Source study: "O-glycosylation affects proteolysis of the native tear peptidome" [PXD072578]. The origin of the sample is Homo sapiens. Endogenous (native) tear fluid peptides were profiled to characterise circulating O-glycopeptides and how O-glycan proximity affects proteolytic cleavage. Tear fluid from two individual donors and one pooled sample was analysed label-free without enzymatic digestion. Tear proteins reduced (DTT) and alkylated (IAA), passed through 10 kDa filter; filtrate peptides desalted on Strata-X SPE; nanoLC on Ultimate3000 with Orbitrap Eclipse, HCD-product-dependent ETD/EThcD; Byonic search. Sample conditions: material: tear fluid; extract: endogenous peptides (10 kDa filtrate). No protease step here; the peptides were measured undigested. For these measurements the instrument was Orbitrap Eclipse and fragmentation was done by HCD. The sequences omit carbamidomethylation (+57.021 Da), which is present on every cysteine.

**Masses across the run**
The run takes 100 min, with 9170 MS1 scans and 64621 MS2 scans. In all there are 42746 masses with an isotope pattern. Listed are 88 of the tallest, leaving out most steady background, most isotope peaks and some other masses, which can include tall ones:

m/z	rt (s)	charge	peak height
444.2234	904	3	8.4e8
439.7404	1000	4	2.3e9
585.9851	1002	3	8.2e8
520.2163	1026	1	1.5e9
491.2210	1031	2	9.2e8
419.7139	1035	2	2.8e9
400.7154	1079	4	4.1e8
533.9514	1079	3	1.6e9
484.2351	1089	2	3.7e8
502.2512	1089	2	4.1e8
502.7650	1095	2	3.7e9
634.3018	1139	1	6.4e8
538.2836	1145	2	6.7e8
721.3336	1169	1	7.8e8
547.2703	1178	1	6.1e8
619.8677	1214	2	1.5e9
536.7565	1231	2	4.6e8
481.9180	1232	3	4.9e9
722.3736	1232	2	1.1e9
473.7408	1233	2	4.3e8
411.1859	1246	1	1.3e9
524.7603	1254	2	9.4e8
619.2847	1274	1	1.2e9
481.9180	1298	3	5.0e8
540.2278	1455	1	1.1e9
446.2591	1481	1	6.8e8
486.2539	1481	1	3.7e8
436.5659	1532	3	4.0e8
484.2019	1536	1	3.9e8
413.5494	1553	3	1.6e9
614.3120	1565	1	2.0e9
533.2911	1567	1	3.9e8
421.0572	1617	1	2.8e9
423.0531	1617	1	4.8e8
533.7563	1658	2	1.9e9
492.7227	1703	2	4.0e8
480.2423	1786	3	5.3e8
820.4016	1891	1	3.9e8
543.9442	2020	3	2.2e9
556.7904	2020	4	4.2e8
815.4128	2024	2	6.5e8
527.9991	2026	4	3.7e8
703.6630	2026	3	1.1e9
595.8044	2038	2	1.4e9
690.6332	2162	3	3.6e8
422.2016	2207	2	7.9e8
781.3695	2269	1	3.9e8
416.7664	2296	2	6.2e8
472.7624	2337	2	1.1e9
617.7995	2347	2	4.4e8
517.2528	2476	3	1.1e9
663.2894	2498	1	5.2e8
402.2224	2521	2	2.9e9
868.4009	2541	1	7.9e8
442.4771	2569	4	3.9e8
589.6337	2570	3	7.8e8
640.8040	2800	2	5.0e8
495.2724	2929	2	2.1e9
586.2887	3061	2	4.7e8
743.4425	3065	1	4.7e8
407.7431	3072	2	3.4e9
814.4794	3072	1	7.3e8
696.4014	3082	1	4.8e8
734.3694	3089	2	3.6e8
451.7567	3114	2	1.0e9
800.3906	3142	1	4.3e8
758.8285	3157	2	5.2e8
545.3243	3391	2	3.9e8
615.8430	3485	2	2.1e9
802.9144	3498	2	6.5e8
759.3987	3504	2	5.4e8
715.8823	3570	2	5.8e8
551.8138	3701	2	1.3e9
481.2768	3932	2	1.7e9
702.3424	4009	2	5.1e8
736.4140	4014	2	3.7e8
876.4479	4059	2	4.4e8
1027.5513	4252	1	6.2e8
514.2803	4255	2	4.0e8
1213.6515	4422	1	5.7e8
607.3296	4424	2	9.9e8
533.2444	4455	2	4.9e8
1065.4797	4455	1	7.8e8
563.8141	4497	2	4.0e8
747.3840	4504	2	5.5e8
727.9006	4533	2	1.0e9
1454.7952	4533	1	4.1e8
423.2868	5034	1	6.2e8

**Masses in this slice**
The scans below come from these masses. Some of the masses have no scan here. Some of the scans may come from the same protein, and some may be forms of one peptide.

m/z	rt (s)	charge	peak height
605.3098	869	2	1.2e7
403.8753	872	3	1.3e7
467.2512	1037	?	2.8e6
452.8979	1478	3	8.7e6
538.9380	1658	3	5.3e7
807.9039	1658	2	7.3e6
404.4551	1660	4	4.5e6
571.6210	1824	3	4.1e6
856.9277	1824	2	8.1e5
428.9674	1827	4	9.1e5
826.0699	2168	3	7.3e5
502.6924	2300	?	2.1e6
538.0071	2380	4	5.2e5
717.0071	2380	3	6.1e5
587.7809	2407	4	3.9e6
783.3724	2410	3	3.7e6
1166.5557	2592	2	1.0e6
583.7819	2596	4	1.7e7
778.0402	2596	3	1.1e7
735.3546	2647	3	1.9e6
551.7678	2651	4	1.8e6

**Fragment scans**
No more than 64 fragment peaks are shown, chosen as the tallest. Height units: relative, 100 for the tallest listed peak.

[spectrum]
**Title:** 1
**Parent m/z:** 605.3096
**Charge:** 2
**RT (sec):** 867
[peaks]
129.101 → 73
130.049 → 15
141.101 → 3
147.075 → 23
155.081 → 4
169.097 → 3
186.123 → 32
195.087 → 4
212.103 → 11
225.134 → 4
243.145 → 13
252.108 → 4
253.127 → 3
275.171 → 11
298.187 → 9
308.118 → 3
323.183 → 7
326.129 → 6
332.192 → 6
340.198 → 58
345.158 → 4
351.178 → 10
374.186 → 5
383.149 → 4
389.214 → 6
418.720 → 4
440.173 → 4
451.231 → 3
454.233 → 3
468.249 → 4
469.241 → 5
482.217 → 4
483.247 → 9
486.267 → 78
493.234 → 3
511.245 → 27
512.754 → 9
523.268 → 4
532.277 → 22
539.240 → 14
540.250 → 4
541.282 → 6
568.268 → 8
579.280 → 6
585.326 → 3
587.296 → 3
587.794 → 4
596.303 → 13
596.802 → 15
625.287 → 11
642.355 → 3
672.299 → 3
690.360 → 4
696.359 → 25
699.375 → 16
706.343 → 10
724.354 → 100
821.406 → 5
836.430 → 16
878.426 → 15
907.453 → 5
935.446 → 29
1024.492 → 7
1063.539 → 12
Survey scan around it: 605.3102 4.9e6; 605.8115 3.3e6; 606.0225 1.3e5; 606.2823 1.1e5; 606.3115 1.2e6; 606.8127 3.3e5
Suggested sequence: GKGMHGGVPGGKQ
Match probability: 99%
Explained peaks: y1 at 147.08, y2 at 275.17, y3 at 332.19, y4 at 389.21, y5 at 486.27, y6 at 585.33, y7 at 642.36, y8 at 699.38, y9 at 836.43, y9^2 at 418.72, y11 at 1024.49, y11^2 at 512.75, b2 at 186.12, b3 at 243.15, b4 at 374.19, b5 at 511.25, b6 at 568.27, b7 at 625.29, b8 at 724.35, b9 at 821.41, b10 at 878.43, b11 at 935.45, b12 at 1063.54, b12^2 at 532.28, y1-NH3 at 130.05, y5-NH3 at 469.24, b2-NH3 at 169.10, b3-H2O at 225.13, b5-H2O at 493.23, b8-H2O at 706.34, b12-H2O^2 at 523.27, a5 at 483.25, a8 at 696.36, a11 at 907.45, p-H2O^2 at 596.30, p-NH3^2 at 596.80, int PG at 155.08, int HG at 195.09, int PGG at 212.10, int HGG at 252.11, int GMH at 326.13, int PGGK at 340.20, int HGGV at 351.18, int GMHG at 383.15

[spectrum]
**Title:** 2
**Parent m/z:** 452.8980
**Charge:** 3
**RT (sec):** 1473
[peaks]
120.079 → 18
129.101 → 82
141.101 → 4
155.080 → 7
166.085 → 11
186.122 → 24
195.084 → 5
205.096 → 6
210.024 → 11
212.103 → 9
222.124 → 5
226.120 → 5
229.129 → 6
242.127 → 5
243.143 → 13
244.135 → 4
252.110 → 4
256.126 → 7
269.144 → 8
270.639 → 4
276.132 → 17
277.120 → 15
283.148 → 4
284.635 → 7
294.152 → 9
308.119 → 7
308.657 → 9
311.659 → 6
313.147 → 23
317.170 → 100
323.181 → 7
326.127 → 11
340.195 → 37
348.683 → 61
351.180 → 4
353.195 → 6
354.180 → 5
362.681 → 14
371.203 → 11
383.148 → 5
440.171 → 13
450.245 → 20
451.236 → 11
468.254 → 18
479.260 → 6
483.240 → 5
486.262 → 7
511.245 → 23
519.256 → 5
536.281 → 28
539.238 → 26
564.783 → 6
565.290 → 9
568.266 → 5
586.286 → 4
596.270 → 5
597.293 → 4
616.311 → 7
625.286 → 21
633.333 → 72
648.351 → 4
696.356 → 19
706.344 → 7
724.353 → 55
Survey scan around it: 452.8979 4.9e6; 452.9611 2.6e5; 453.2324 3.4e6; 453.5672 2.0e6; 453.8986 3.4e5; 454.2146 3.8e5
Compared with scan 1, this peptide measures about 147.07 Da heavier. The peaks in common include that scan's b2, b3, b5, b6, b7 and b8. Moved by the same mass, divided by the ion's charge: scan 1's y3 to 479.26 (y4 here), y4 to 536.28 (y5 here), y5 to 633.33 (y6 here), y11^2 to 586.29 (y12^2 here).
Suggested sequence: GKGMHGGVPGGKQF
Match probability: 99%
Explained peaks: y1 at 166.09, y4 at 479.26, y5 at 536.28, y6 at 633.33, y6^2 at 317.17, y12^2 at 586.29, b2 at 186.12, b3 at 243.14, b5 at 511.25, b5^2 at 256.13, b6 at 568.27, b6^2 at 284.64, b7 at 625.29, b7^2 at 313.15, b8 at 724.35, b8^2 at 362.68, y2-H2O at 276.13, y2-NH3 at 277.12, y5-NH3 at 519.26, y6-NH3 at 616.31, y6-NH3^2 at 308.66, b3-NH3 at 226.12, b8-H2O at 706.34, a7 at 597.29, a8 at 696.36, int PG at 155.08, int PGG at 212.10, int HGG at 252.11, int GMH at 326.13, int PGGK at 340.20, int HGGV at 351.18, int GGKQ at 371.20, int GMHG at 383.15, int PGGKQ at 468.25, imm(F) at 120.08

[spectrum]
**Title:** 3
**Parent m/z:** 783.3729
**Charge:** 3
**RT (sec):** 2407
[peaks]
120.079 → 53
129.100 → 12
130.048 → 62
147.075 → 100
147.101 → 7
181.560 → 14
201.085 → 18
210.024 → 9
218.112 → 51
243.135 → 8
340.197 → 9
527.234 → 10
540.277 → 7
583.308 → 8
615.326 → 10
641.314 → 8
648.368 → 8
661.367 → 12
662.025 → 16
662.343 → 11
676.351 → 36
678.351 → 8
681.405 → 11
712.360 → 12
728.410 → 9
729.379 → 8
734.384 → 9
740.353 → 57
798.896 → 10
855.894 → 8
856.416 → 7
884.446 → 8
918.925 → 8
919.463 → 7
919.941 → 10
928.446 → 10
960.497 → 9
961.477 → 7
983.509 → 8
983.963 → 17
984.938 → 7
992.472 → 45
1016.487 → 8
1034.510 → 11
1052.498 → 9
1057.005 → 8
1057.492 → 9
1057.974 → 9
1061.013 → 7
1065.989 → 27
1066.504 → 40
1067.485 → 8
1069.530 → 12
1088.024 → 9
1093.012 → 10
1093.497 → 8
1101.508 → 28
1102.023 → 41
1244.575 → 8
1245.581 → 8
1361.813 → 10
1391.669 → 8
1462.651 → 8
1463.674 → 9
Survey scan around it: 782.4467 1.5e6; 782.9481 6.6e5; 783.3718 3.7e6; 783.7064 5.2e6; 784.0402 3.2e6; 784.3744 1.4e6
Suggested sequence: GKGM(ox)HGGVPGGKQFIENGSEFAQ
Match probability: 90%
Explained peaks: y1 at 147.08, y2 at 218.11, b5 at 527.23, b8 at 740.35, b12^2 at 540.28, b15^2 at 734.38, b16^2 at 798.90, b18^2 at 884.45, b20^2 at 992.47, b21^2 at 1065.99, b22^2 at 1101.51, y1-NH3 at 130.05, y2-NH3 at 201.09, b8-CH4SO at 676.35, b19-H2O^2 at 918.93, b20-NH3^2 at 983.96, b21-H2O^2 at 1057.01, b21-NH3^2 at 1057.49, b22-NH3^2 at 1093.01, int PGGK at 340.20, int PGGKQF at 615.33, imm(F) at 120.08

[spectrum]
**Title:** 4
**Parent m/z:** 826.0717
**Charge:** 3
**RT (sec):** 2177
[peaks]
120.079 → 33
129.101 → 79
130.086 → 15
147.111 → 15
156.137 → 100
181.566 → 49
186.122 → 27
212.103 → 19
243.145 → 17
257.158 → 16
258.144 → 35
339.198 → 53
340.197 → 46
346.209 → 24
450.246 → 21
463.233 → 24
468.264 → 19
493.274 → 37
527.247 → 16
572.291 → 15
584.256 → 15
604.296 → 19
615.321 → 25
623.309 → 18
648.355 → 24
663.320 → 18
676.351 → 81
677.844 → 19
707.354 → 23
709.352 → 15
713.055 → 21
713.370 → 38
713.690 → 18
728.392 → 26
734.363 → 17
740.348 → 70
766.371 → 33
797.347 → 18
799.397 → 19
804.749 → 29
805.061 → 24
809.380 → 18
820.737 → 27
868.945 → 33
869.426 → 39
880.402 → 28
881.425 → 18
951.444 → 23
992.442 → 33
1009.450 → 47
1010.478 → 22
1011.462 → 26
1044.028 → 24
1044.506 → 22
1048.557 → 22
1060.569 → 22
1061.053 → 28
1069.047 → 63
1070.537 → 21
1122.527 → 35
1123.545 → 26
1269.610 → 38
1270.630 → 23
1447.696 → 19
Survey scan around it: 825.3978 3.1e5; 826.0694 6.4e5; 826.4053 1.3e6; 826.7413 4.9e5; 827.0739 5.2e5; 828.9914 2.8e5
Against scan 3, the neutral mass is about 128.10 Da heavier. Recurring here: scan 3's b5 and b8. Shifted by that mass: scan 3's y2 to 346.21 (y3 here).
Suggested sequence: GKGM(ox)HGGVPGGKQFIENGSEFAQK
Match probability: 99%
Explained peaks: y1 at 147.11, y3 at 346.21, y4 at 493.27, y6 at 709.35, y7 at 766.37, y8 at 880.40, y9 at 1009.45, y10 at 1122.53, y11 at 1269.61, y16^2 at 868.95, y20^2 at 1044.03, b2 at 186.12, b3 at 243.15, b5 at 527.25, b6 at 584.26, b8 at 740.35, b11 at 951.44, b13^2 at 604.30, b14^2 at 677.84, y1-H2O at 129.10, y1-NH3 at 130.09, y2-H2O at 257.16, y2-NH3 at 258.14, y9-NH3 at 992.44, b8-CH4SO at 676.35, int PGG at 212.10, int PGGK at 340.20, int PGGKQF at 615.32, imm(F) at 120.08

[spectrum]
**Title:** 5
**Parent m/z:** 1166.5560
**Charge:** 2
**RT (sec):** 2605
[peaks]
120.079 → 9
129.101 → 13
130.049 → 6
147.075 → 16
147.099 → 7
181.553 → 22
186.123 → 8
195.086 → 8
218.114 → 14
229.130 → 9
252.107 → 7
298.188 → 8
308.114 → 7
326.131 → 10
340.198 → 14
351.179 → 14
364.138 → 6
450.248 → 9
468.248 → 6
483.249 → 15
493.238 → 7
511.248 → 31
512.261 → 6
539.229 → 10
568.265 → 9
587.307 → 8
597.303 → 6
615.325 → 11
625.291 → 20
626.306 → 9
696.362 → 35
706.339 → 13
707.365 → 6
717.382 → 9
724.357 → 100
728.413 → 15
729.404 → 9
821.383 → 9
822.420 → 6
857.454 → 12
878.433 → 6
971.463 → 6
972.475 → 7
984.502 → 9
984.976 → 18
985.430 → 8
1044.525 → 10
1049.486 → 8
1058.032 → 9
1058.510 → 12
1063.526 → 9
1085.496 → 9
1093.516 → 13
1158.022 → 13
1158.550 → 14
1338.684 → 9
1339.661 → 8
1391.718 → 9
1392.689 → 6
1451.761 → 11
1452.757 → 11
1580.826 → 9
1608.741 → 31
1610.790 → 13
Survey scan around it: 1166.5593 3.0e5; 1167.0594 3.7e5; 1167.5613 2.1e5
Relative to scan 3, the neutral mass is about 16.00 Da lighter. Shared peaks include that scan's y1 and y2. Shifted by that mass, divided by the ion's charge: that scan's b8 to 724.36, b22^2 to 1093.52.
Suggested sequence: GKGMHGGVPGGKQFIENGSEFAQ
Match probability: 99%
Explained peaks: y1 at 147.08, y2 at 218.11, y15 at 1608.74, b2 at 186.12, b5 at 511.25, b6 at 568.27, b7 at 625.29, b8 at 724.36, b10 at 878.43, b12 at 1063.53, b14 at 1338.68, b15 at 1451.76, b16 at 1580.83, b22^2 at 1093.52, y1-NH3 at 130.05, y19-NH3^2 at 971.46, b5-H2O at 493.24, b8-H2O at 706.34, b13-H2O^2 at 587.31, b15-H2O^2 at 717.38, b21-NH3^2 at 1049.49, a5 at 483.25, a8 at 696.36, int HG at 195.09, int HGG at 252.11, int GMH at 326.13, int PGGK at 340.20, int HGGV at 351.18, int PGGKQF at 615.33, imm(F) at 120.08, b15 13C at 1452.76

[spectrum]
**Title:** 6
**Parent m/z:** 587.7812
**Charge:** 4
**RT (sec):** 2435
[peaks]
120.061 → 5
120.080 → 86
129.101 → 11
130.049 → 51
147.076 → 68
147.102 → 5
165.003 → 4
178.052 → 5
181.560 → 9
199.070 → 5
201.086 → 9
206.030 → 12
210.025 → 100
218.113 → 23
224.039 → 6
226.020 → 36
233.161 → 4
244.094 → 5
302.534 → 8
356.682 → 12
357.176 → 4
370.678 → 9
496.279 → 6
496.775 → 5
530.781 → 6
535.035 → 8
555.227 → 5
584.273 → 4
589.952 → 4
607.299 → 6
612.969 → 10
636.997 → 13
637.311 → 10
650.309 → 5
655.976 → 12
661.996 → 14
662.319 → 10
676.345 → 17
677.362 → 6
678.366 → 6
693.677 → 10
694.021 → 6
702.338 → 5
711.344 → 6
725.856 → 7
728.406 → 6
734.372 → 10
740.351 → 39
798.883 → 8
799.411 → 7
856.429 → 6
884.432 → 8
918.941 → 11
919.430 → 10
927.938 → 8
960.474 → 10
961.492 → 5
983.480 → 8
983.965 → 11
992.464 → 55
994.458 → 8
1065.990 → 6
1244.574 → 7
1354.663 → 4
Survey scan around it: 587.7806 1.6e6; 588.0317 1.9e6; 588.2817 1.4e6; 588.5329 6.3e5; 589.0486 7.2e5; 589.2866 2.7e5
Same neutral mass as scan 3, at another charge and at about the same time. Recurring here: scan 3's b8, b15^2, b18^2, b20^2, b21^2, y1 and y2.
Suggested sequence: GKGM(ox)HGGVPGGKQFIENGSEFAQ
Match probability: 90%
Explained peaks: y1 at 147.08, y2 at 218.11, y9 at 994.46, b8 at 740.35, b8^2 at 370.68, b14 at 1354.66, b15^2 at 734.37, b18^2 at 884.43, b18^3 at 589.95, b19^2 at 927.94, b20^2 at 992.46, b20^3 at 662.00, b21^2 at 1065.99, y1-NH3 at 130.05, y2-NH3 at 201.09, b8-CH4SO at 676.35, b15-NH3^2 at 725.86, b19-H2O^2 at 918.94, b19-NH3^2 at 919.43, b20-H2O^2 at 983.48, b20-NH3^2 at 983.97, int EN at 244.09, int IEN at 357.18, imm(F) at 120.08

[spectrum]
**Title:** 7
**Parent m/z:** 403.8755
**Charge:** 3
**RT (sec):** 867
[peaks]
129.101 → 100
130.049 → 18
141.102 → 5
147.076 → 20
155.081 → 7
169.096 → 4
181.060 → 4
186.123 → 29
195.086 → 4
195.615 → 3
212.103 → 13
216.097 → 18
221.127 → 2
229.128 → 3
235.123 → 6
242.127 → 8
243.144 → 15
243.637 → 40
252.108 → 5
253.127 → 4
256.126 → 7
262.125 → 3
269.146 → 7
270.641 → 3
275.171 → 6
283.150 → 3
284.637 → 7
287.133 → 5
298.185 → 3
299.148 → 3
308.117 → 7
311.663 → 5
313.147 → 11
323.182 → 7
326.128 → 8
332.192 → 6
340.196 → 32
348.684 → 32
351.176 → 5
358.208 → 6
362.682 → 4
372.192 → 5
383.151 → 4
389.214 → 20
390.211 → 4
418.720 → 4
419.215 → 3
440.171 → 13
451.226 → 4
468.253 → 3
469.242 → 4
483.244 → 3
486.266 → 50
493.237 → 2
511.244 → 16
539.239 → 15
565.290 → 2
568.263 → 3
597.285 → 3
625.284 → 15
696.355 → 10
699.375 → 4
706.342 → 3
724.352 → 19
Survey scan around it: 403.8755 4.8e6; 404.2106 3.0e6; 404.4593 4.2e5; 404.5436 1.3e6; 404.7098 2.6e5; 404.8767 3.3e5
Same neutral mass as scan 1, in a different charge state and at about the same time. Shared peaks include that scan's b8, y1, y2, y3, y4, y5, y8 and y9^2.
Suggested sequence: GKGMHGGVPGGKQ
Match probability: 99%
Explained peaks: y1 at 147.08, y2 at 275.17, y3 at 332.19, y4 at 389.21, y5 at 486.27, y5^2 at 243.64, y8 at 699.38, y9^2 at 418.72, b2 at 186.12, b3 at 243.14, b5 at 511.24, b5^2 at 256.13, b6 at 568.26, b6^2 at 284.64, b7 at 625.28, b7^2 at 313.15, b8 at 724.35, b8^2 at 362.68, y1-NH3 at 130.05, y4-NH3 at 372.19, y5-NH3 at 469.24, y5-NH3^2 at 235.12, b2-NH3 at 169.10, b5-H2O at 493.24, b8-H2O at 706.34, a8 at 696.36, int PG at 155.08, int HG at 195.09, int PGG at 212.10, int HGG at 252.11, int GMH at 326.13, int PGGK at 340.20, int HGGV at 351.18, int GMHG at 383.15

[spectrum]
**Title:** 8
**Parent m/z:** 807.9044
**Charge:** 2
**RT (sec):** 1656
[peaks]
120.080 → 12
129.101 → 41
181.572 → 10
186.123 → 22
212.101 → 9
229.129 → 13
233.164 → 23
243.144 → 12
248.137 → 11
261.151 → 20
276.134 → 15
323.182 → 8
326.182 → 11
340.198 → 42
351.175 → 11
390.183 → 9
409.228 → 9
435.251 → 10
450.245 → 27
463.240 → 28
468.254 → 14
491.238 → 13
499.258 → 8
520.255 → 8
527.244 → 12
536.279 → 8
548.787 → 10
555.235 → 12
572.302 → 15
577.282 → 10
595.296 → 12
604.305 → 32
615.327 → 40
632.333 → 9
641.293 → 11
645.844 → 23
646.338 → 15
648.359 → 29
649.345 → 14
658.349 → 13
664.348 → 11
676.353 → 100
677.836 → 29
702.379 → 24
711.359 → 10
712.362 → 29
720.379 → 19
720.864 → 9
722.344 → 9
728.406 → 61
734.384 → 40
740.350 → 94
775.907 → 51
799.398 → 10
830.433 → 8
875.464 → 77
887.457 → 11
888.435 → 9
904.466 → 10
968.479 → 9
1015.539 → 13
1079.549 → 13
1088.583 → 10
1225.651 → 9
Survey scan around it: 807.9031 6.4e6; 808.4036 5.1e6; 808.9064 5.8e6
Against scan 3, the neutral mass is about 733.30 Da lighter. Shared peaks include that scan's b5, b8 and b15^2.
Suggested sequence: GKGM(ox)HGGVPGGKQFIE
Match probability: 99%
Explained peaks: y4 at 536.28, y8 at 875.46, y11 at 1088.58, y12 at 1225.65, b2 at 186.12, b3 at 243.14, b4 at 390.18, b5 at 527.24, b7 at 641.29, b8 at 740.35, b12 at 1079.55, b13^2 at 604.31, b14^2 at 677.84, b15^2 at 734.38, b4-CH4SO at 326.18, b5-CH4SO at 463.24, b8-CH4SO at 676.35, b8-H2O at 722.34, b10-CH4SO at 830.43, b11-CH4SO at 887.46, b13-H2O^2 at 595.30, a8 at 712.36, p-CH4SO^2 at 775.91, p-NH3^2 at 799.40, int PGGK at 340.20, int PGGKQF at 615.33, imm(F) at 120.08

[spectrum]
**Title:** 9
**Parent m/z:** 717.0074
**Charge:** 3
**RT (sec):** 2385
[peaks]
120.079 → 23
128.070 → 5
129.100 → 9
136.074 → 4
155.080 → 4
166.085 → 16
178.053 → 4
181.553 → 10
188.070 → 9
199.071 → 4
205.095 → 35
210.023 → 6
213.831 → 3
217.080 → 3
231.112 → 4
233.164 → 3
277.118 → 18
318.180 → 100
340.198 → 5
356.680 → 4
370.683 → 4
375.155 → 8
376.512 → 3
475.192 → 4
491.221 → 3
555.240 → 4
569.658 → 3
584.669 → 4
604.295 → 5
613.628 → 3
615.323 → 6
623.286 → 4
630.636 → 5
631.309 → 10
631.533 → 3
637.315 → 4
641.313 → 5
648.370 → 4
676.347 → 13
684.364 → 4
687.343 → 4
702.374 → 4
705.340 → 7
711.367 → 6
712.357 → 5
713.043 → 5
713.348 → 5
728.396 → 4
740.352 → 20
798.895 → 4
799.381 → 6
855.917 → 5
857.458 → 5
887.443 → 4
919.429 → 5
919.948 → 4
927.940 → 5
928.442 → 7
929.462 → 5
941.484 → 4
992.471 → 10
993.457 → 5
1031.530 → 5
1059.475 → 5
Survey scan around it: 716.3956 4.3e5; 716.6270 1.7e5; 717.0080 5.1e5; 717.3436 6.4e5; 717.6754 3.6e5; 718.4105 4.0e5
Compared with scan 6, the neutral mass is about 199.10 Da lighter. Shared peaks include that scan's b8, b8^2, b19^2 and b20^2.
Suggested sequence: GKGM(ox)HGGVPGGKQFIENGSEF
Match probability: 90%
Explained peaks: y1 at 166.09, y13^2 at 705.34, b8 at 740.35, b8^2 at 370.68, b13^2 at 604.30, b16^2 at 798.90, b17^2 at 855.92, b19^2 at 927.94, b20^2 at 992.47, y2-H2O at 277.12, b8-CH4SO at 676.35, b11-CH4SO at 887.44, b19-NH3^2 at 919.43, int PGGK at 340.20, int PGGKQF at 615.32, imm(F) at 120.08, b19^2 13C at 928.44

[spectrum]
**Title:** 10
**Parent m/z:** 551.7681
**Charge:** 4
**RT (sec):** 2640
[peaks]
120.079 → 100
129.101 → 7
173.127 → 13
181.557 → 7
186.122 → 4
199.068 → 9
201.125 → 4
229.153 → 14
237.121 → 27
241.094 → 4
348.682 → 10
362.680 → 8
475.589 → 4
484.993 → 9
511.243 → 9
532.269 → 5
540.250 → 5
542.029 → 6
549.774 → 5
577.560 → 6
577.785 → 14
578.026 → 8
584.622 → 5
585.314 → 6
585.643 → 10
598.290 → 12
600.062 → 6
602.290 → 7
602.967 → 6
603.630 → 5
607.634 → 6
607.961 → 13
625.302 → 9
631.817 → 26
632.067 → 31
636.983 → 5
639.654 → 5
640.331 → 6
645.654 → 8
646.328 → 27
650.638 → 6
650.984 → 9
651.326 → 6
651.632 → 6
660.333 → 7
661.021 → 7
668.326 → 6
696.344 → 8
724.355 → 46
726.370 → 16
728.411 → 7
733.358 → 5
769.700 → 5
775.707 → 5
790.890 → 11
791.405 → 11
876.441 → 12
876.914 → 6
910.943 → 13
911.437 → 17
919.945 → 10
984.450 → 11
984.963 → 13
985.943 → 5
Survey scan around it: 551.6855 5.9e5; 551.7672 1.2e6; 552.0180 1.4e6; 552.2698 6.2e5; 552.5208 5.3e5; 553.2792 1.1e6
Relative to scan 5, the neutral mass is about 128.05 Da lighter. Recurring here: that scan's b2, b5 and b8.
Suggested sequence: GKGMHGGVPGGKQFIENGSEFA
Match probability: 90%
Explained peaks: y2 at 237.12, b2 at 186.12, b5 at 511.24, b8 at 724.36, b8^2 at 362.68, b12^2 at 532.27, b15^2 at 726.37, b16^2 at 790.89, b18^2 at 876.44, b18^3 at 584.62, b19^2 at 919.95, b20^2 at 984.45, b19-H2O^2 at 910.94, b19-NH3^2 at 911.44, imm(F) at 120.08

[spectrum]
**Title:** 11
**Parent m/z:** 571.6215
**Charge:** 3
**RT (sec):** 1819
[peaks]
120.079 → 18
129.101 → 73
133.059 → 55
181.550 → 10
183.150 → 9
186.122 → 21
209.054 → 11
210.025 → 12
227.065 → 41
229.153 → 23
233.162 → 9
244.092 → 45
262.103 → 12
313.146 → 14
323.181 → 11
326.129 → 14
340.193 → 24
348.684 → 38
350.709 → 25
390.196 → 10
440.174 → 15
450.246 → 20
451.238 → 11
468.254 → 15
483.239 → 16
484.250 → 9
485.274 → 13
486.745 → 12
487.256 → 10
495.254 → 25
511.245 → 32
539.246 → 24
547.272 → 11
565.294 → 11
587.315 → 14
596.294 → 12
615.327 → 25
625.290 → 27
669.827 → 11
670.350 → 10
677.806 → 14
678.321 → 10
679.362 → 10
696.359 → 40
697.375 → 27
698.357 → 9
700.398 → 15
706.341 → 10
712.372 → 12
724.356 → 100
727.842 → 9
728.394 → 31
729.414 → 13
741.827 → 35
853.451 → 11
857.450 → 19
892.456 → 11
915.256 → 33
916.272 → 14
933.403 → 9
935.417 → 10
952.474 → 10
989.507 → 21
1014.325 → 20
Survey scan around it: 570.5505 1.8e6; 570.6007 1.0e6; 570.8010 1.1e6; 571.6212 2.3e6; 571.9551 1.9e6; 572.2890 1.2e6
Compared with scan 2, this peptide measures about 356.17 Da heavier. The peaks in common include scan 2's b2, b5, b7, b7^2 and b8. Shifted by that mass, divided by the ion's charge: that scan's y5 to 892.46 (y8 here), y6 to 989.51 (y9 here), y6^2 to 495.25 (y9^2 here).
Suggested sequence: GKGMHGGVPGGKQFIEN
Match probability: 99%
Explained peaks: y1 at 133.06, y2 at 262.10, y8 at 892.46, y9 at 989.51, y9^2 at 495.25, y13^2 at 670.35, b2 at 186.12, b5 at 511.25, b7 at 625.29, b7^2 at 313.15, b8 at 724.36, b13^2 at 596.29, y2-H2O at 244.09, y9-NH3^2 at 486.75, b8-H2O at 706.34, a8 at 696.36, int GMH at 326.13, int PGGKQ at 468.25, int PGGKQF at 615.33, imm(F) at 120.08

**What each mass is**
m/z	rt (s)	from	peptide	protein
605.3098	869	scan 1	GKGMHGGVPGGKQ	LACRT
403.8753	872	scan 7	GKGMHGGVPGGKQ	LACRT
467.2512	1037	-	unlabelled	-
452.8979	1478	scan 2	GKGMHGGVPGGKQF	LACRT
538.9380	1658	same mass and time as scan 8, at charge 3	GKGM(ox)HGGVPGGKQFIE	LACRT
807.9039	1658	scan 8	GKGM(ox)HGGVPGGKQFIE	LACRT
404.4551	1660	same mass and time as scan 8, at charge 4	GKGM(ox)HGGVPGGKQFIE	LACRT
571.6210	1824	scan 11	GKGMHGGVPGGKQFIEN	LACRT
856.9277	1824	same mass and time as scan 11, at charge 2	GKGMHGGVPGGKQFIEN	LACRT
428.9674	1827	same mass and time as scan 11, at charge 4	GKGMHGGVPGGKQFIEN	LACRT
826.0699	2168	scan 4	GKGM(ox)HGGVPGGKQFIENGSEFAQK	LACRT
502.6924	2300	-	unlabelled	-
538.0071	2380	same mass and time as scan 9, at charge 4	GKGM(ox)HGGVPGGKQFIENGSEF	LACRT
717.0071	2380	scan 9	GKGM(ox)HGGVPGGKQFIENGSEF	LACRT
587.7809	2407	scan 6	GKGM(ox)HGGVPGGKQFIENGSEFAQ	LACRT
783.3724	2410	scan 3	GKGM(ox)HGGVPGGKQFIENGSEFAQ	LACRT
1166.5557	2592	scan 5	GKGMHGGVPGGKQFIENGSEFAQ	LACRT
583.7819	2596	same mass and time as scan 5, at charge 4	GKGMHGGVPGGKQFIENGSEFAQ	LACRT
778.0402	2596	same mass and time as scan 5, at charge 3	GKGMHGGVPGGKQFIENGSEFAQ	LACRT
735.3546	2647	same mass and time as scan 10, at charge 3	GKGMHGGVPGGKQFIENGSEFA	LACRT
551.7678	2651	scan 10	GKGMHGGVPGGKQFIENGSEFA	LACRT

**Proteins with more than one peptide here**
- Scans 1, 2, 3, 4, 5, 6, 7, 8, 9, 10 and 11: 8 peptides of Extracellular glycoprotein lacritin (LACRT, Q9GZZ8). These scans cover residues 103-126 of its 138 residues.